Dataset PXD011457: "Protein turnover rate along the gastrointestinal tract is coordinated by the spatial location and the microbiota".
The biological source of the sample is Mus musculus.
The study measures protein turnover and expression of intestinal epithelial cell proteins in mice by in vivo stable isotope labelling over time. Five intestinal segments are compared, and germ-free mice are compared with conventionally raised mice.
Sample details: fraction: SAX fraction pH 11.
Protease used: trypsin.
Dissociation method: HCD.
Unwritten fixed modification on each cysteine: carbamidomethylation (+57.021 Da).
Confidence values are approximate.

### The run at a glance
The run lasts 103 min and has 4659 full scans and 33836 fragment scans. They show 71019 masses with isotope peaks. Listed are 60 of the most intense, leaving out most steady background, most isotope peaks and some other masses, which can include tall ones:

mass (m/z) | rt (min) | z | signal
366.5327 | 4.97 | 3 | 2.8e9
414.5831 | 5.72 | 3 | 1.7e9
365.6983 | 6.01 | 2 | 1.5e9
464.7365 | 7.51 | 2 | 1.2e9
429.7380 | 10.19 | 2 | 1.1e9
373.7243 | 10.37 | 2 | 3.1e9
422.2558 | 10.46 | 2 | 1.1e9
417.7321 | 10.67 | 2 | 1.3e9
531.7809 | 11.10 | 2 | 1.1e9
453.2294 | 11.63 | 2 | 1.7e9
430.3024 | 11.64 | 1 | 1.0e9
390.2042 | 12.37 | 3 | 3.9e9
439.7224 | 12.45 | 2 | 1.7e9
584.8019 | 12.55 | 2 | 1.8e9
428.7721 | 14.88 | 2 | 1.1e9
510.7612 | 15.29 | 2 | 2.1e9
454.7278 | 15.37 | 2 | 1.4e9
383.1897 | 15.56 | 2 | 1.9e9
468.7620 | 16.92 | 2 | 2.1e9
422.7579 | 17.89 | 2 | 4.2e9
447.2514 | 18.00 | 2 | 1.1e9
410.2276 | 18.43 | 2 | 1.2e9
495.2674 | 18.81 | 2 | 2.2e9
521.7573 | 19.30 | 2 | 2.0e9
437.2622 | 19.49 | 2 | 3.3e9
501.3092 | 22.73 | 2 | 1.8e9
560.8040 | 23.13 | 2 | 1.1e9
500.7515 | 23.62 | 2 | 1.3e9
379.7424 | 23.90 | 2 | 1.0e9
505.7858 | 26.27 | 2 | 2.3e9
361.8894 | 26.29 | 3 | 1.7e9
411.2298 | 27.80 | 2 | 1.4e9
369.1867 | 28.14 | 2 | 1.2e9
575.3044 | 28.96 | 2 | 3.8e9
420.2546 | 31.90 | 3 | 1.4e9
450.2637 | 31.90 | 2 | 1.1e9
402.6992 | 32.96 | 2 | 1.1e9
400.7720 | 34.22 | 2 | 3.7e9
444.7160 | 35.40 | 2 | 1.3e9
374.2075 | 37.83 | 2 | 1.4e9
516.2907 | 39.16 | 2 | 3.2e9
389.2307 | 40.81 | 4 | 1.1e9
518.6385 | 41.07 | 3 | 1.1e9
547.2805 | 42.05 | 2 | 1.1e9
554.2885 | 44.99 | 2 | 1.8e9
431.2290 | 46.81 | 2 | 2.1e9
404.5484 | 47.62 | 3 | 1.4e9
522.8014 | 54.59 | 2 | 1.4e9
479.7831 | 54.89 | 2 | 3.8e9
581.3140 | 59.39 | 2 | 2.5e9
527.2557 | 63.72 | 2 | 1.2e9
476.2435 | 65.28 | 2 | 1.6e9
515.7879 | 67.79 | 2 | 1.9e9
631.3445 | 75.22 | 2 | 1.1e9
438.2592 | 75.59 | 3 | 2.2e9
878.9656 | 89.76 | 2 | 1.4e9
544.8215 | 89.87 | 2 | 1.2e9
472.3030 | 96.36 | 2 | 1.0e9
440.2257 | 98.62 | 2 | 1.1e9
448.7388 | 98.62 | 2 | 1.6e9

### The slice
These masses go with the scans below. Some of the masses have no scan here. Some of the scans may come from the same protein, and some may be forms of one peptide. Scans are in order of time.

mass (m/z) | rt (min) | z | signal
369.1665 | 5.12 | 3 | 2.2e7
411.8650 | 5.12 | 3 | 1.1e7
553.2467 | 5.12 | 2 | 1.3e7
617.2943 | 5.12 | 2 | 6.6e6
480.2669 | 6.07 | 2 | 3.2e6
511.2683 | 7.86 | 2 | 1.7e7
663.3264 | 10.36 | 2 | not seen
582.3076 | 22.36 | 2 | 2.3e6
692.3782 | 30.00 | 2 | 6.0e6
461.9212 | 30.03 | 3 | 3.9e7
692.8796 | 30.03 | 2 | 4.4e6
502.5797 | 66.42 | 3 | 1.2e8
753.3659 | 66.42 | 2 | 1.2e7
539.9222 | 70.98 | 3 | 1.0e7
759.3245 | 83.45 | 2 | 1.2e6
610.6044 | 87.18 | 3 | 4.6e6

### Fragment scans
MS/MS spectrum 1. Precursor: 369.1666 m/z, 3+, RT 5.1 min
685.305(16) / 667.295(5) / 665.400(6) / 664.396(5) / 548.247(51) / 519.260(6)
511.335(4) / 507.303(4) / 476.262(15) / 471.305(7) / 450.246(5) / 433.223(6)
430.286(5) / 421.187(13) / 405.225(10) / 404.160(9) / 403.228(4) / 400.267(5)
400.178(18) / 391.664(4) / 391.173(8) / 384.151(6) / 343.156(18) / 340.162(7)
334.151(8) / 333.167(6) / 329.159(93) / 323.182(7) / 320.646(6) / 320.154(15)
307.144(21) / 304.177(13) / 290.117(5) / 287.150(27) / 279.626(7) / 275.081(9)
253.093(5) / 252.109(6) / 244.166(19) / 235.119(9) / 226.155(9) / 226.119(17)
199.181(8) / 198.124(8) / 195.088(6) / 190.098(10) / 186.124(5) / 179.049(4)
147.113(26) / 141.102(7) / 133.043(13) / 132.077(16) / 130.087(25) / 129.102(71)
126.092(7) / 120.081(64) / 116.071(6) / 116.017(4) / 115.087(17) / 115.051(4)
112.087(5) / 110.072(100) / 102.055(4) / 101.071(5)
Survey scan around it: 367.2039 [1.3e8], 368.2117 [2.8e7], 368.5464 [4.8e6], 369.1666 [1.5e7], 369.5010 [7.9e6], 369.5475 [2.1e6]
Sequences that fit: {"FREDHNCK": "confident"}
Protein: N-acetylgalactosaminyltransferase 7 (Galnt7, Q80VA0)
Marked peaks:
imm. E	102.055
imm. H	110.072
imm. R-NH3	112.087
imm. F	120.081
y1-H2O	129.102
y1-NH3	130.087
imm. C(cam)	133.043
y1	147.113
internal HN	252.109
internal DH	253.093
internal NC	275.081
y4^2	279.626
b2-NH3	287.150
y2-NH3	290.117
b2	304.177
y2	307.144
b5-H2O^2	334.151
b5^2	343.156
b6-H2O^2	391.173
b6-NH3^2	391.664
b6^2	400.178
y3-NH3	404.160
a3	405.225
y3	421.187
b3	433.223
b4	548.247
b5-H2O	667.295
b5	685.305

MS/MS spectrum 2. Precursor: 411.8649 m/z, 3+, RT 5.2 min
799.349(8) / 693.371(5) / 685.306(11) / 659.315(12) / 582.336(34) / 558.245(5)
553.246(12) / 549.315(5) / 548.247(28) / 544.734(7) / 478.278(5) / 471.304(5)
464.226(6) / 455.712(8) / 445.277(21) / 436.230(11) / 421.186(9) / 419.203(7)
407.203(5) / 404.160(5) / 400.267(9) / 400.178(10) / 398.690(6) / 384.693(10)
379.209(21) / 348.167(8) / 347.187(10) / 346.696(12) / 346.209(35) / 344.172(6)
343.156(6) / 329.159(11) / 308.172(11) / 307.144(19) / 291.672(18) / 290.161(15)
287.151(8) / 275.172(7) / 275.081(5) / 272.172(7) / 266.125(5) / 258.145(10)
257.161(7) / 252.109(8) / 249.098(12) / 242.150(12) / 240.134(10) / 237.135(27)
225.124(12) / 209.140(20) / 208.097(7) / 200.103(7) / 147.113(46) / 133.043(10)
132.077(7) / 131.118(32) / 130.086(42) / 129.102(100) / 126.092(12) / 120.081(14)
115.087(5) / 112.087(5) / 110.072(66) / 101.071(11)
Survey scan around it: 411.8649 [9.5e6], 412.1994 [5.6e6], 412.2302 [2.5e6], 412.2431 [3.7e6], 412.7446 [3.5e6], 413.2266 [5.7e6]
Relative to scan 1, the neutral mass is about 128.09 Da heavier. Recurring here: that scan's y1, y2 and y3. Shifted by that mass, divided by the ion's charge: that scan's b5^2 to 407.203 (b6^2 here), b6^2 to 464.226 (b7^2 here).
Sequences that fit: {"KFREDHNCK": "confident"}
Protein: N-acetylgalactosaminyltransferase 7 (Galnt7, Q80VA0)
Marked peaks:
imm. H	110.072
imm. R-NH3	112.087
imm. F	120.081
y1-H2O	129.102
y1-NH3	130.086
imm. C(cam)	133.043
y1	147.113
y2	307.144
b6-NH3^2	398.690
y3-NH3	404.160
b6^2	407.203
y3	421.186
b7-NH3^2	455.712
b7^2	464.226
y8-NH3^2	544.734
internal FRED	548.247
y8^2	553.246
y4	558.245
b5-NH3	659.315

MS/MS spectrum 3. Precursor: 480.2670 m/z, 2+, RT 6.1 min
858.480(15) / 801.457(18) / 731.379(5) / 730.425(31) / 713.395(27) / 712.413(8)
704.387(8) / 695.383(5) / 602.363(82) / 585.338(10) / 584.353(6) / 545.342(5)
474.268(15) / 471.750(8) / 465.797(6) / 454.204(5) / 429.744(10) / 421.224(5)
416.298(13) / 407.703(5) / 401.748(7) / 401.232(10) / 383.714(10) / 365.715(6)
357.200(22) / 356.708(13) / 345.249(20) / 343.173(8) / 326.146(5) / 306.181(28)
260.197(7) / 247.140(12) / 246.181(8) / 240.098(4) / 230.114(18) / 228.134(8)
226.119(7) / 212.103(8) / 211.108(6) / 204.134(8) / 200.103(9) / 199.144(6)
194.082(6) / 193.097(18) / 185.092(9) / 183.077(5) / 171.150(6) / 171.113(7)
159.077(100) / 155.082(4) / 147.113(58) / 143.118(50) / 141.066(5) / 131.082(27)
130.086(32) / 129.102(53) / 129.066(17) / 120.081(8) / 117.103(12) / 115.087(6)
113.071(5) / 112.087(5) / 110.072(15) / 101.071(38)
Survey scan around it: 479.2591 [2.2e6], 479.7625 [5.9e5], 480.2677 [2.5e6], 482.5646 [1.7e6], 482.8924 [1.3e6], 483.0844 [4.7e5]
Sequences that fit: {"TGAQGERLK": "confident"}
Protein: Kinesin-like protein KIF3B (Kif3b, Q61771)
Marked peaks:
imm. Q	101.071
imm. R-NH3	112.087
internal GA	129.066
y1-H2O	129.102
y1-NH3	130.086
a2	131.082
b2-H2O	141.066
y1	147.113
b2	159.077
internal AQ	200.103
b3-H2O	212.103
b3	230.114
y2	260.197
internal GER	343.173
y6-H2O^2	356.708
y6-NH3^2	357.200
y6^2	365.715
y7^2	401.232
y3	416.298
y8^2	429.744
precursor-NH3^2	471.750
y4	545.342
y5-H2O	584.353
y5-NH3	585.338
y5	602.363
y6-H2O	712.413
y6-NH3	713.395
y6	730.425
y7	801.457
y8	858.480

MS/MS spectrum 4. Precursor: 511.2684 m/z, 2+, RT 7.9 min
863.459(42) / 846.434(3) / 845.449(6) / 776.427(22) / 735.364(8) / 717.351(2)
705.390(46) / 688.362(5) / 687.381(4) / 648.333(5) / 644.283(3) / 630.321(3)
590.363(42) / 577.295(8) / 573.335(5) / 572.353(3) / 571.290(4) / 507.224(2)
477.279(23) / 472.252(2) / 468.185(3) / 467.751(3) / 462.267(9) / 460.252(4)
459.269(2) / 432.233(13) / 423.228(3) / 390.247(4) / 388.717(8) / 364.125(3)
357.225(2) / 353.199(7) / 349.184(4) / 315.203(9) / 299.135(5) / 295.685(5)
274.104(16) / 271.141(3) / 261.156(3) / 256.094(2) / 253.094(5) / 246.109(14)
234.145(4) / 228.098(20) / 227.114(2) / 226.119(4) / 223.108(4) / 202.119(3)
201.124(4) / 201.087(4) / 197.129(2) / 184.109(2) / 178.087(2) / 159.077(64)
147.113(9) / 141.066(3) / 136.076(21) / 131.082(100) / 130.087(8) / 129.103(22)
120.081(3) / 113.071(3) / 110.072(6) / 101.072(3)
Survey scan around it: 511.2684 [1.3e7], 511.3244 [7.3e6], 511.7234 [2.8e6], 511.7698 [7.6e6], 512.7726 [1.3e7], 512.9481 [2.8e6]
Sequences that fit: {"SASADLSRSK": "confident"}
Protein: Microtubule-associated protein 4 (Map4, P27546)
Marked peaks:
y1-H2O	129.103
y1-NH3	130.087
a2	131.082
b2-H2O	141.066
y1	147.113
b2	159.077
internal LS	201.124
b3-H2O	228.098
y2	234.145
b3	246.109
internal SAD-H2O	256.094
internal SAD	274.104
y5^2	295.685
b4-H2O	299.135
y6^2	353.199
internal LSR	357.225
y7^2	388.717
y3	390.247
y8-H2O^2	423.228
y8^2	432.233
y4-H2O	459.269
y4-NH3	460.252
y9^2	467.751
internal DLSR	472.252
y4	477.279
y5-H2O	572.353
y5-NH3	573.335
y5	590.363
y6-H2O	687.381
y6-NH3	688.362
y6	705.390
y7	776.427
y8-H2O	845.449
y8-NH3	846.434
y8	863.459

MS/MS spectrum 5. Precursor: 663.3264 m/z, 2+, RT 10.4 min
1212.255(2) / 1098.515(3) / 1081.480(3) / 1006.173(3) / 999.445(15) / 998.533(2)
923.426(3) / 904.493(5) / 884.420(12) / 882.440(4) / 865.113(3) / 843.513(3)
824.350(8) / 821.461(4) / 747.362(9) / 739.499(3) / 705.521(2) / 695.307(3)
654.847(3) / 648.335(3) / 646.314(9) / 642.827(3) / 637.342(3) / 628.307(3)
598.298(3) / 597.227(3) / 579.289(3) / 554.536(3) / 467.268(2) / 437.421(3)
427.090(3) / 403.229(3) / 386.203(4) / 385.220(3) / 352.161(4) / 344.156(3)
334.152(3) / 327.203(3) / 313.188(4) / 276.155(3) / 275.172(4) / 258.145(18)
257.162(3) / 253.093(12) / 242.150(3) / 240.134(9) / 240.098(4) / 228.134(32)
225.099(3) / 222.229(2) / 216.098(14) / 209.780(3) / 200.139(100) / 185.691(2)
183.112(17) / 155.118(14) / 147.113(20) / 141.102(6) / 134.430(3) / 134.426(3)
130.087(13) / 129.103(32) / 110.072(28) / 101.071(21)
Sequences that fit: {"NIVDHTNEQQK": "confident"}
Protein: Kinesin-like protein KIF3B (Kif3b, Q61771)
Marked peaks:
imm. Q	101.071
imm. H	110.072
y1-H2O	129.103
y1-NH3	130.087
y1	147.113
a2	200.139
internal TN	216.098
internal DH-CO	225.099
b2	228.134
internal DH	253.093
y2-H2O	257.162
y2-NH3	258.145
y2	275.172
b3	327.203
internal VDH	352.161
y3-H2O	385.220
y3-NH3	386.203
y3	403.229
b5	579.289
y5-H2O	628.307
y5	646.314
y6	747.362
y7	884.420
b8	923.426
y8	999.445
y9-NH3	1081.480
y9	1098.515

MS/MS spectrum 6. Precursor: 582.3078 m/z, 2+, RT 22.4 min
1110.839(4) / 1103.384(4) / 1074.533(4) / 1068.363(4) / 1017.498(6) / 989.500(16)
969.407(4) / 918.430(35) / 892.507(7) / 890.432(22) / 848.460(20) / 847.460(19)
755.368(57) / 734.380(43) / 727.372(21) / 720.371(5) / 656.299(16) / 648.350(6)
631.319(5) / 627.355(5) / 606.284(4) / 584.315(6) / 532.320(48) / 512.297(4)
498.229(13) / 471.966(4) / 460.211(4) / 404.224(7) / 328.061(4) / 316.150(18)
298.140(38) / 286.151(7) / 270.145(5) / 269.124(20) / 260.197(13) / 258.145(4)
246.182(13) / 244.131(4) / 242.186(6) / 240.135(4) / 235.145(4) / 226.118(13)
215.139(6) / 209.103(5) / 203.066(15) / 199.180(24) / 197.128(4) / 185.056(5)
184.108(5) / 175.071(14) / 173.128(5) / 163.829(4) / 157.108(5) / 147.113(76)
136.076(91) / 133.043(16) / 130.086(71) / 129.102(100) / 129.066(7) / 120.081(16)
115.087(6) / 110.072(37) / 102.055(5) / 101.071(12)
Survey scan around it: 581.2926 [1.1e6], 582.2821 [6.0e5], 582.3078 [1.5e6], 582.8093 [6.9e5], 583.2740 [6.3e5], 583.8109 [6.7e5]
Sequences that fit: {"ERPDTGVYVK": "likely"}
Protein: Kinesin-like protein KIF3B (Kif3b, Q61771), if the peptide is right
Marked peaks:
a1	102.055
y1-H2O	129.102
y1-NH3	130.086
imm. Y	136.076
y1	147.113
internal TGV-H2O	240.135
y2	246.182
internal TGV	258.145
b2-NH3	269.124
b2	286.151
b4	498.229
b6	656.299
a7	727.372
b7	755.368
a8	890.432
b8	918.430
a9	989.500
b9	1017.498

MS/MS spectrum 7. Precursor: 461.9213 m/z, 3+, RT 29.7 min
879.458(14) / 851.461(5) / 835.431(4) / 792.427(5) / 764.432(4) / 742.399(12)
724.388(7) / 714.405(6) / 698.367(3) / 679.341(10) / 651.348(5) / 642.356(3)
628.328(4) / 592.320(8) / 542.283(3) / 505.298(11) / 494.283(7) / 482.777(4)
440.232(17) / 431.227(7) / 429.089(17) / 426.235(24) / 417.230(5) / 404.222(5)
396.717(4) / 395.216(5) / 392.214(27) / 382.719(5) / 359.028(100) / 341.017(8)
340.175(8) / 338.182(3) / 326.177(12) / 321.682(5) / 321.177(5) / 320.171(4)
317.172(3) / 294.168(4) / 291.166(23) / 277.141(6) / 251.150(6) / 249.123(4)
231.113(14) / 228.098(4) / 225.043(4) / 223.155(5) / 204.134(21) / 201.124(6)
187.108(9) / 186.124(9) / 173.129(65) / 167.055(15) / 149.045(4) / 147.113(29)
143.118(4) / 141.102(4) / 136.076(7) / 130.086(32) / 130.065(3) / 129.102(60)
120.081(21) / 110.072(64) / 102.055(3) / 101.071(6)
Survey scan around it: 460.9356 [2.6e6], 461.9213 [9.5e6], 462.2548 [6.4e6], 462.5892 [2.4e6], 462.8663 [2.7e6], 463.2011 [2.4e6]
Sequences that fit: {"SLHRFTHITSGK": "confident"}
Protein: N-acetylgalactosaminyltransferase 7 (Galnt7, Q80VA0)
Marked peaks:
imm. H	110.072
imm. F	120.081
y1-H2O	129.102
y1-NH3	130.086
y1	147.113
a2	173.129
y2-H2O	186.124
y2-NH3	187.108
b2	201.124
y2	204.134
internal LH-CO	223.155
internal FT-H2O	231.113
internal FT	249.123
internal LH	251.150
y3	291.166
internal HR	294.168
b3-H2O	320.171
b5^2	321.177
y6^2	321.682
b3	338.182
y4	392.214
y10^3	395.216
b7-H2O^2	431.227
b7^2	440.232
b4	494.283
y5	505.298
internal HRFT	542.283
y10^2	592.320
y6	642.356
a6	714.405
b6-H2O	724.388
b6	742.399
a7	851.461
b7	879.458

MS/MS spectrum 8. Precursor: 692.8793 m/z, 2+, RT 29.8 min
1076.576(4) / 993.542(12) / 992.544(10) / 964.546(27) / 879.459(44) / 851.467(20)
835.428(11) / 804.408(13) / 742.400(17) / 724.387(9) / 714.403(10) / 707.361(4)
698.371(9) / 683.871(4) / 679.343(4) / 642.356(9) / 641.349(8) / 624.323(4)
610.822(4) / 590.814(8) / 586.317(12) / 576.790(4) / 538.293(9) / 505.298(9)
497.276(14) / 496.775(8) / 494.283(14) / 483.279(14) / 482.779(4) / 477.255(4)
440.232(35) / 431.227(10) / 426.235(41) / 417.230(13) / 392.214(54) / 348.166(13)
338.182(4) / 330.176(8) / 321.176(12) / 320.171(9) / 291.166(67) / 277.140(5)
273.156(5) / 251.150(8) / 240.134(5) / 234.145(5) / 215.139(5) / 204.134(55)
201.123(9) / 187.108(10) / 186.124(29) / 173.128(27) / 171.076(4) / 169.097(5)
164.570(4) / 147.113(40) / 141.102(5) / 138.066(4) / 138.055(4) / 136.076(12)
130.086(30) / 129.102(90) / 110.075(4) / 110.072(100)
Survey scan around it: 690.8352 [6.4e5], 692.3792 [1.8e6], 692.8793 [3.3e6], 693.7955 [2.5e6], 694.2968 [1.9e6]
Sequences that fit: {"SLHRFTHITSGK at M+1": "confident"}
Protein: N-acetylgalactosaminyltransferase 7 (Galnt7, Q80VA0)
Marked peaks:
imm. H	110.072
y1-H2O	129.102
y1-NH3	130.086
y1	147.113
a2	173.128
y2-H2O	186.124
y2-NH3	187.108
b2	201.123
y2	204.134
internal IT	215.139
internal LH	251.150
y3-H2O	273.156
y3	291.166
b3-H2O	320.171
b3	338.182
y4	392.214
b7-H2O^2	431.227
b7^2	440.232
b4-NH3	477.255
b4	494.283
b8^2	496.775
b8^2+i	497.276
y5	505.298
b9-H2O^2	538.293
b10^2	590.814
b5-NH3	624.323
b5	641.349
y6	642.356
precursor-NH3^2	683.871
a6	714.403
b6-H2O	724.387
b6	742.400
a7	851.467
b7	879.459
a8	964.546
b8	992.544
b8+i	993.542

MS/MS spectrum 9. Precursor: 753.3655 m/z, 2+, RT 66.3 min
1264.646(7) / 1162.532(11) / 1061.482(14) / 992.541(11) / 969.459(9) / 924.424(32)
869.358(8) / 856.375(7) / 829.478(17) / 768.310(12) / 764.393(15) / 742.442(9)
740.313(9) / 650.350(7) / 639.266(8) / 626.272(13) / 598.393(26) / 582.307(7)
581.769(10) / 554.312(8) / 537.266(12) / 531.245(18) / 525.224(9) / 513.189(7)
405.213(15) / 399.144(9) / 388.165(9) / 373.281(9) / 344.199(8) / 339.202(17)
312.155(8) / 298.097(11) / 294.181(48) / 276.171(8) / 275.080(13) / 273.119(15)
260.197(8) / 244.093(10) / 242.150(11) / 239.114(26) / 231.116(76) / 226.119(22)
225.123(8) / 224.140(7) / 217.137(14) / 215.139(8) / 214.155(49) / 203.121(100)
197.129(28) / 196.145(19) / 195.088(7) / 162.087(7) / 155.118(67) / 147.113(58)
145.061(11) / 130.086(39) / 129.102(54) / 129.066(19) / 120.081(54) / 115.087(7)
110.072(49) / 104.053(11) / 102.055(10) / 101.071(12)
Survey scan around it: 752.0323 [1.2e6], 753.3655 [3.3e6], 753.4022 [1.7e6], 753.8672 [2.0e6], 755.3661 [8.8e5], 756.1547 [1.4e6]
Sequences that fit: {"VMITHCNLNEFK": "confident"}
Protein: N-acetylgalactosaminyltransferase 7 (Galnt7, Q80VA0)
Marked peaks:
imm. E	102.055
imm. M	104.053
imm. H	110.072
imm. F	120.081
y1-H2O	129.102
y1-NH3	130.086
y1	147.113
internal IT-H2O	197.129
a2	203.121
internal IT	215.139
b2	231.116
internal TH	239.114
internal NE	244.093
internal CN	275.080
y2-H2O	276.171
y2	294.181
internal HC	298.097
b3	344.199
internal CNL	388.165
internal THC	399.144
y3-H2O	405.213
internal THCN	513.189
internal HCNL	525.224
y8^2	531.245
y4	537.266
a5	554.312
y9^2	581.769
b5	582.307
y5	650.350
y6	764.393
b7	856.375
y7	924.424
b8	969.459
y8	1061.482
y9	1162.532

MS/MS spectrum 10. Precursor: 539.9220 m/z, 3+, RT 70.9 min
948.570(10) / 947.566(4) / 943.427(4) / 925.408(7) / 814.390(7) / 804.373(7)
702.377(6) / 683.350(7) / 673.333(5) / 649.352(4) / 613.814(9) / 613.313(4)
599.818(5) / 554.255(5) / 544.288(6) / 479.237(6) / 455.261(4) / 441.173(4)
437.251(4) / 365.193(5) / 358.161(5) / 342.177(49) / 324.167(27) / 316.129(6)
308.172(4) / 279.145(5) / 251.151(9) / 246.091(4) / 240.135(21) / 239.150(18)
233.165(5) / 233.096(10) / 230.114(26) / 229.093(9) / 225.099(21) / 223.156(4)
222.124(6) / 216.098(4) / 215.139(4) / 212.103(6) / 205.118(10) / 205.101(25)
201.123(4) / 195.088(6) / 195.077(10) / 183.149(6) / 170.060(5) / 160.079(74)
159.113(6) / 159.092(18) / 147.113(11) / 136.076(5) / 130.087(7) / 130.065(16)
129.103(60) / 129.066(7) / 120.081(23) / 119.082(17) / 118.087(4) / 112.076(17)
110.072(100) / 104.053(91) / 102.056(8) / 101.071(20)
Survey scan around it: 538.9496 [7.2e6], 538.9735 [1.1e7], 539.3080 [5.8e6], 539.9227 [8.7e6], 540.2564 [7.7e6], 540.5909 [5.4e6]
Sequences that fit: {"MTQKWEMNNIHSV": "confident"}
Protein: N-acetylgalactosaminyltransferase 7 (Galnt7, Q80VA0)
Marked peaks:
imm. Q	101.071
imm. E	102.056
imm. M	104.053
imm. H	110.072
y1	118.087
imm. W	159.092
a2	205.101
y2	205.118
internal TQ-H2O	212.103
internal IH-CO	223.156
internal HS	225.099
internal NN	229.093
internal TQ	230.114
b2	233.096
internal MN	246.091
internal IH	251.151
internal WE	316.129
y3-H2O	324.167
y3	342.177
internal NIH	365.193
y4-H2O	437.251
y4	455.261
internal NNIH	479.237
internal TQKW	544.288
y6	683.350
b6	804.373
y7	814.390
y8	943.427

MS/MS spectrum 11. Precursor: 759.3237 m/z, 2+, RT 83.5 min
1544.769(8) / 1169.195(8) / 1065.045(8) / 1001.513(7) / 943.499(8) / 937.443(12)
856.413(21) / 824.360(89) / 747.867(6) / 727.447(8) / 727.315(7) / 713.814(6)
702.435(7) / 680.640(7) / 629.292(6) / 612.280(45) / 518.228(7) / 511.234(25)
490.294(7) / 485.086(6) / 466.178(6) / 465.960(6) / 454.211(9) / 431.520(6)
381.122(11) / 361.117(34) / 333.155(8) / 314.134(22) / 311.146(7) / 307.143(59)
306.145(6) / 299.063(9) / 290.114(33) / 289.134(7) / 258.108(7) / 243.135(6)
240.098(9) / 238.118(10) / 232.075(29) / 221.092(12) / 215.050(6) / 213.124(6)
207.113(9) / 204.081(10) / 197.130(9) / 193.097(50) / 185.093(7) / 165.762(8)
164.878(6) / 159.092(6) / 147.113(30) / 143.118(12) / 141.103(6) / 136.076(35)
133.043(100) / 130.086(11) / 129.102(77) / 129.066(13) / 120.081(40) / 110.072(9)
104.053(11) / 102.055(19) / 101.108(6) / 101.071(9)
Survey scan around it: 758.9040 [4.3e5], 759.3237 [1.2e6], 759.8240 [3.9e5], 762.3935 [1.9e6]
Sequences that fit: {"GYCAELPDTGFCK": "confident"}
Protein: Kunitz-type protease inhibitor 1 (Spint1, Q9R097)
Marked peaks:
imm. K	101.108
imm. E	102.055
imm. F	120.081
y1-H2O	129.102
y1-NH3	130.086
imm. C(cam)	133.043
imm. Y	136.076
y1	147.113
a2	193.097
internal CA-CO	204.081
b2	221.092
internal CA	232.075
internal EL	243.135
y2-H2O	289.134
y2-NH3	290.114
internal TGF	306.145
y2	307.143
internal PDT	314.134
internal CAE	361.117
b3	381.122
y3	454.211
internal TGFC	466.178
y4	511.234
y5	612.280
y7	824.360
y8	937.443

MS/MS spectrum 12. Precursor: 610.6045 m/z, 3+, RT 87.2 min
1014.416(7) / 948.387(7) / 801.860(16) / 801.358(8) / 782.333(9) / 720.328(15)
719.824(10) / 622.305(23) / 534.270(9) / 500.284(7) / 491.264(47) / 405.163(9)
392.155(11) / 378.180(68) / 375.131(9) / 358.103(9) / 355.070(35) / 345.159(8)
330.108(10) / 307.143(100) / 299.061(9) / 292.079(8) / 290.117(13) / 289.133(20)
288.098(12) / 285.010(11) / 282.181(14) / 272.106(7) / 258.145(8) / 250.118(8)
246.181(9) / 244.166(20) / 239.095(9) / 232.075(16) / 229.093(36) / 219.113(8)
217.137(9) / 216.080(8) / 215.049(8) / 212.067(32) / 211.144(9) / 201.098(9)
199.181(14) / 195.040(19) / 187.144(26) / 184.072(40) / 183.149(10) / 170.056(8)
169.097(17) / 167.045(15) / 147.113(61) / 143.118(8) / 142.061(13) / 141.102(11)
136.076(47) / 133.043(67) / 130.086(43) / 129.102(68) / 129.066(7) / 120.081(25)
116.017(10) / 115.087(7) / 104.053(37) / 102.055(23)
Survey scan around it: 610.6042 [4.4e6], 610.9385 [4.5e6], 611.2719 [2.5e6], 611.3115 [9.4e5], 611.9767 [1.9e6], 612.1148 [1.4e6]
Sequences that fit: {"NNYLREEECMLACK": "confident"}
Protein: Kunitz-type protease inhibitor 1 (Spint1, Q9R097)
Marked peaks:
imm. E	102.055
imm. M	104.053
y1-H2O	129.102
y1-NH3	130.086
imm. C(cam)	133.043
imm. Y	136.076
y1	147.113
a2	201.098
b2-NH3	212.067
b2	229.093
internal AC	232.075
y2-H2O	289.133
y2-NH3	290.117
internal CM	292.079
y2	307.143
internal LAC	345.159
b3-NH3	375.131
y3	378.180
b3	392.155
internal CML	405.163
y4	491.264
y5	622.305
y11^2	719.824
y11^2+i	720.328
y6	782.333
y12^2	801.358
y12^2+i	801.860

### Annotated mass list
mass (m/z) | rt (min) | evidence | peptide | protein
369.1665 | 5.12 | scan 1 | FREDHNCK | Galnt7
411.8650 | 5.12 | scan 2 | KFREDHNCK | Galnt7
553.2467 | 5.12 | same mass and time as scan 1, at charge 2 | FREDHNCK | Galnt7
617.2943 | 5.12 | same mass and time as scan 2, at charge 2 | KFREDHNCK | Galnt7
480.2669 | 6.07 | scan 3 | TGAQGERLK | Kif3b
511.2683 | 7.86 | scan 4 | SASADLSRSK | Map4
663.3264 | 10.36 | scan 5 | NIVDHTNEQQK | Kif3b
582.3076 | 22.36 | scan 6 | ERPDTGVYVK (uncertain) | Kif3b, if the peptide is right
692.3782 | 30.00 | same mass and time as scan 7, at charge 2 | SLHRFTHITSGK | Galnt7
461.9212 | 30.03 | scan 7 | SLHRFTHITSGK | Galnt7
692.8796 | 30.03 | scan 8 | SLHRFTHITSGK at M+1 | Galnt7
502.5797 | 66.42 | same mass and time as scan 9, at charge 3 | VMITHCNLNEFK | Galnt7
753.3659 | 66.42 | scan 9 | VMITHCNLNEFK | Galnt7
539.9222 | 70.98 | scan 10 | MTQKWEMNNIHSV | Galnt7
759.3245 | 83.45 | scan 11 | GYCAELPDTGFCK | Spint1
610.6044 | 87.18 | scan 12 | NNYLREEECMLACK | Spint1

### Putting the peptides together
- Scans 1, 2, 7, 8, 9 and 10: 5 peptides of N-acetylgalactosaminyltransferase 7 (Galnt7, Q80VA0). These scans cover residues 500-508, 595-606, 613-624 and 645-657 of its 657 residues.
- Scans 3 and 5: 2 peptides of Kinesin-like protein KIF3B (Kif3b, Q61771). These scans cover residues 255-263 and 480-490 of its 747 residues. Scan 6 may belong here too.
- Scans 11 and 12: 2 peptides of Kunitz-type protease inhibitor 1 (Spint1, Q9R097). These scans cover residues 282-295 and 367-379 of its 507 residues.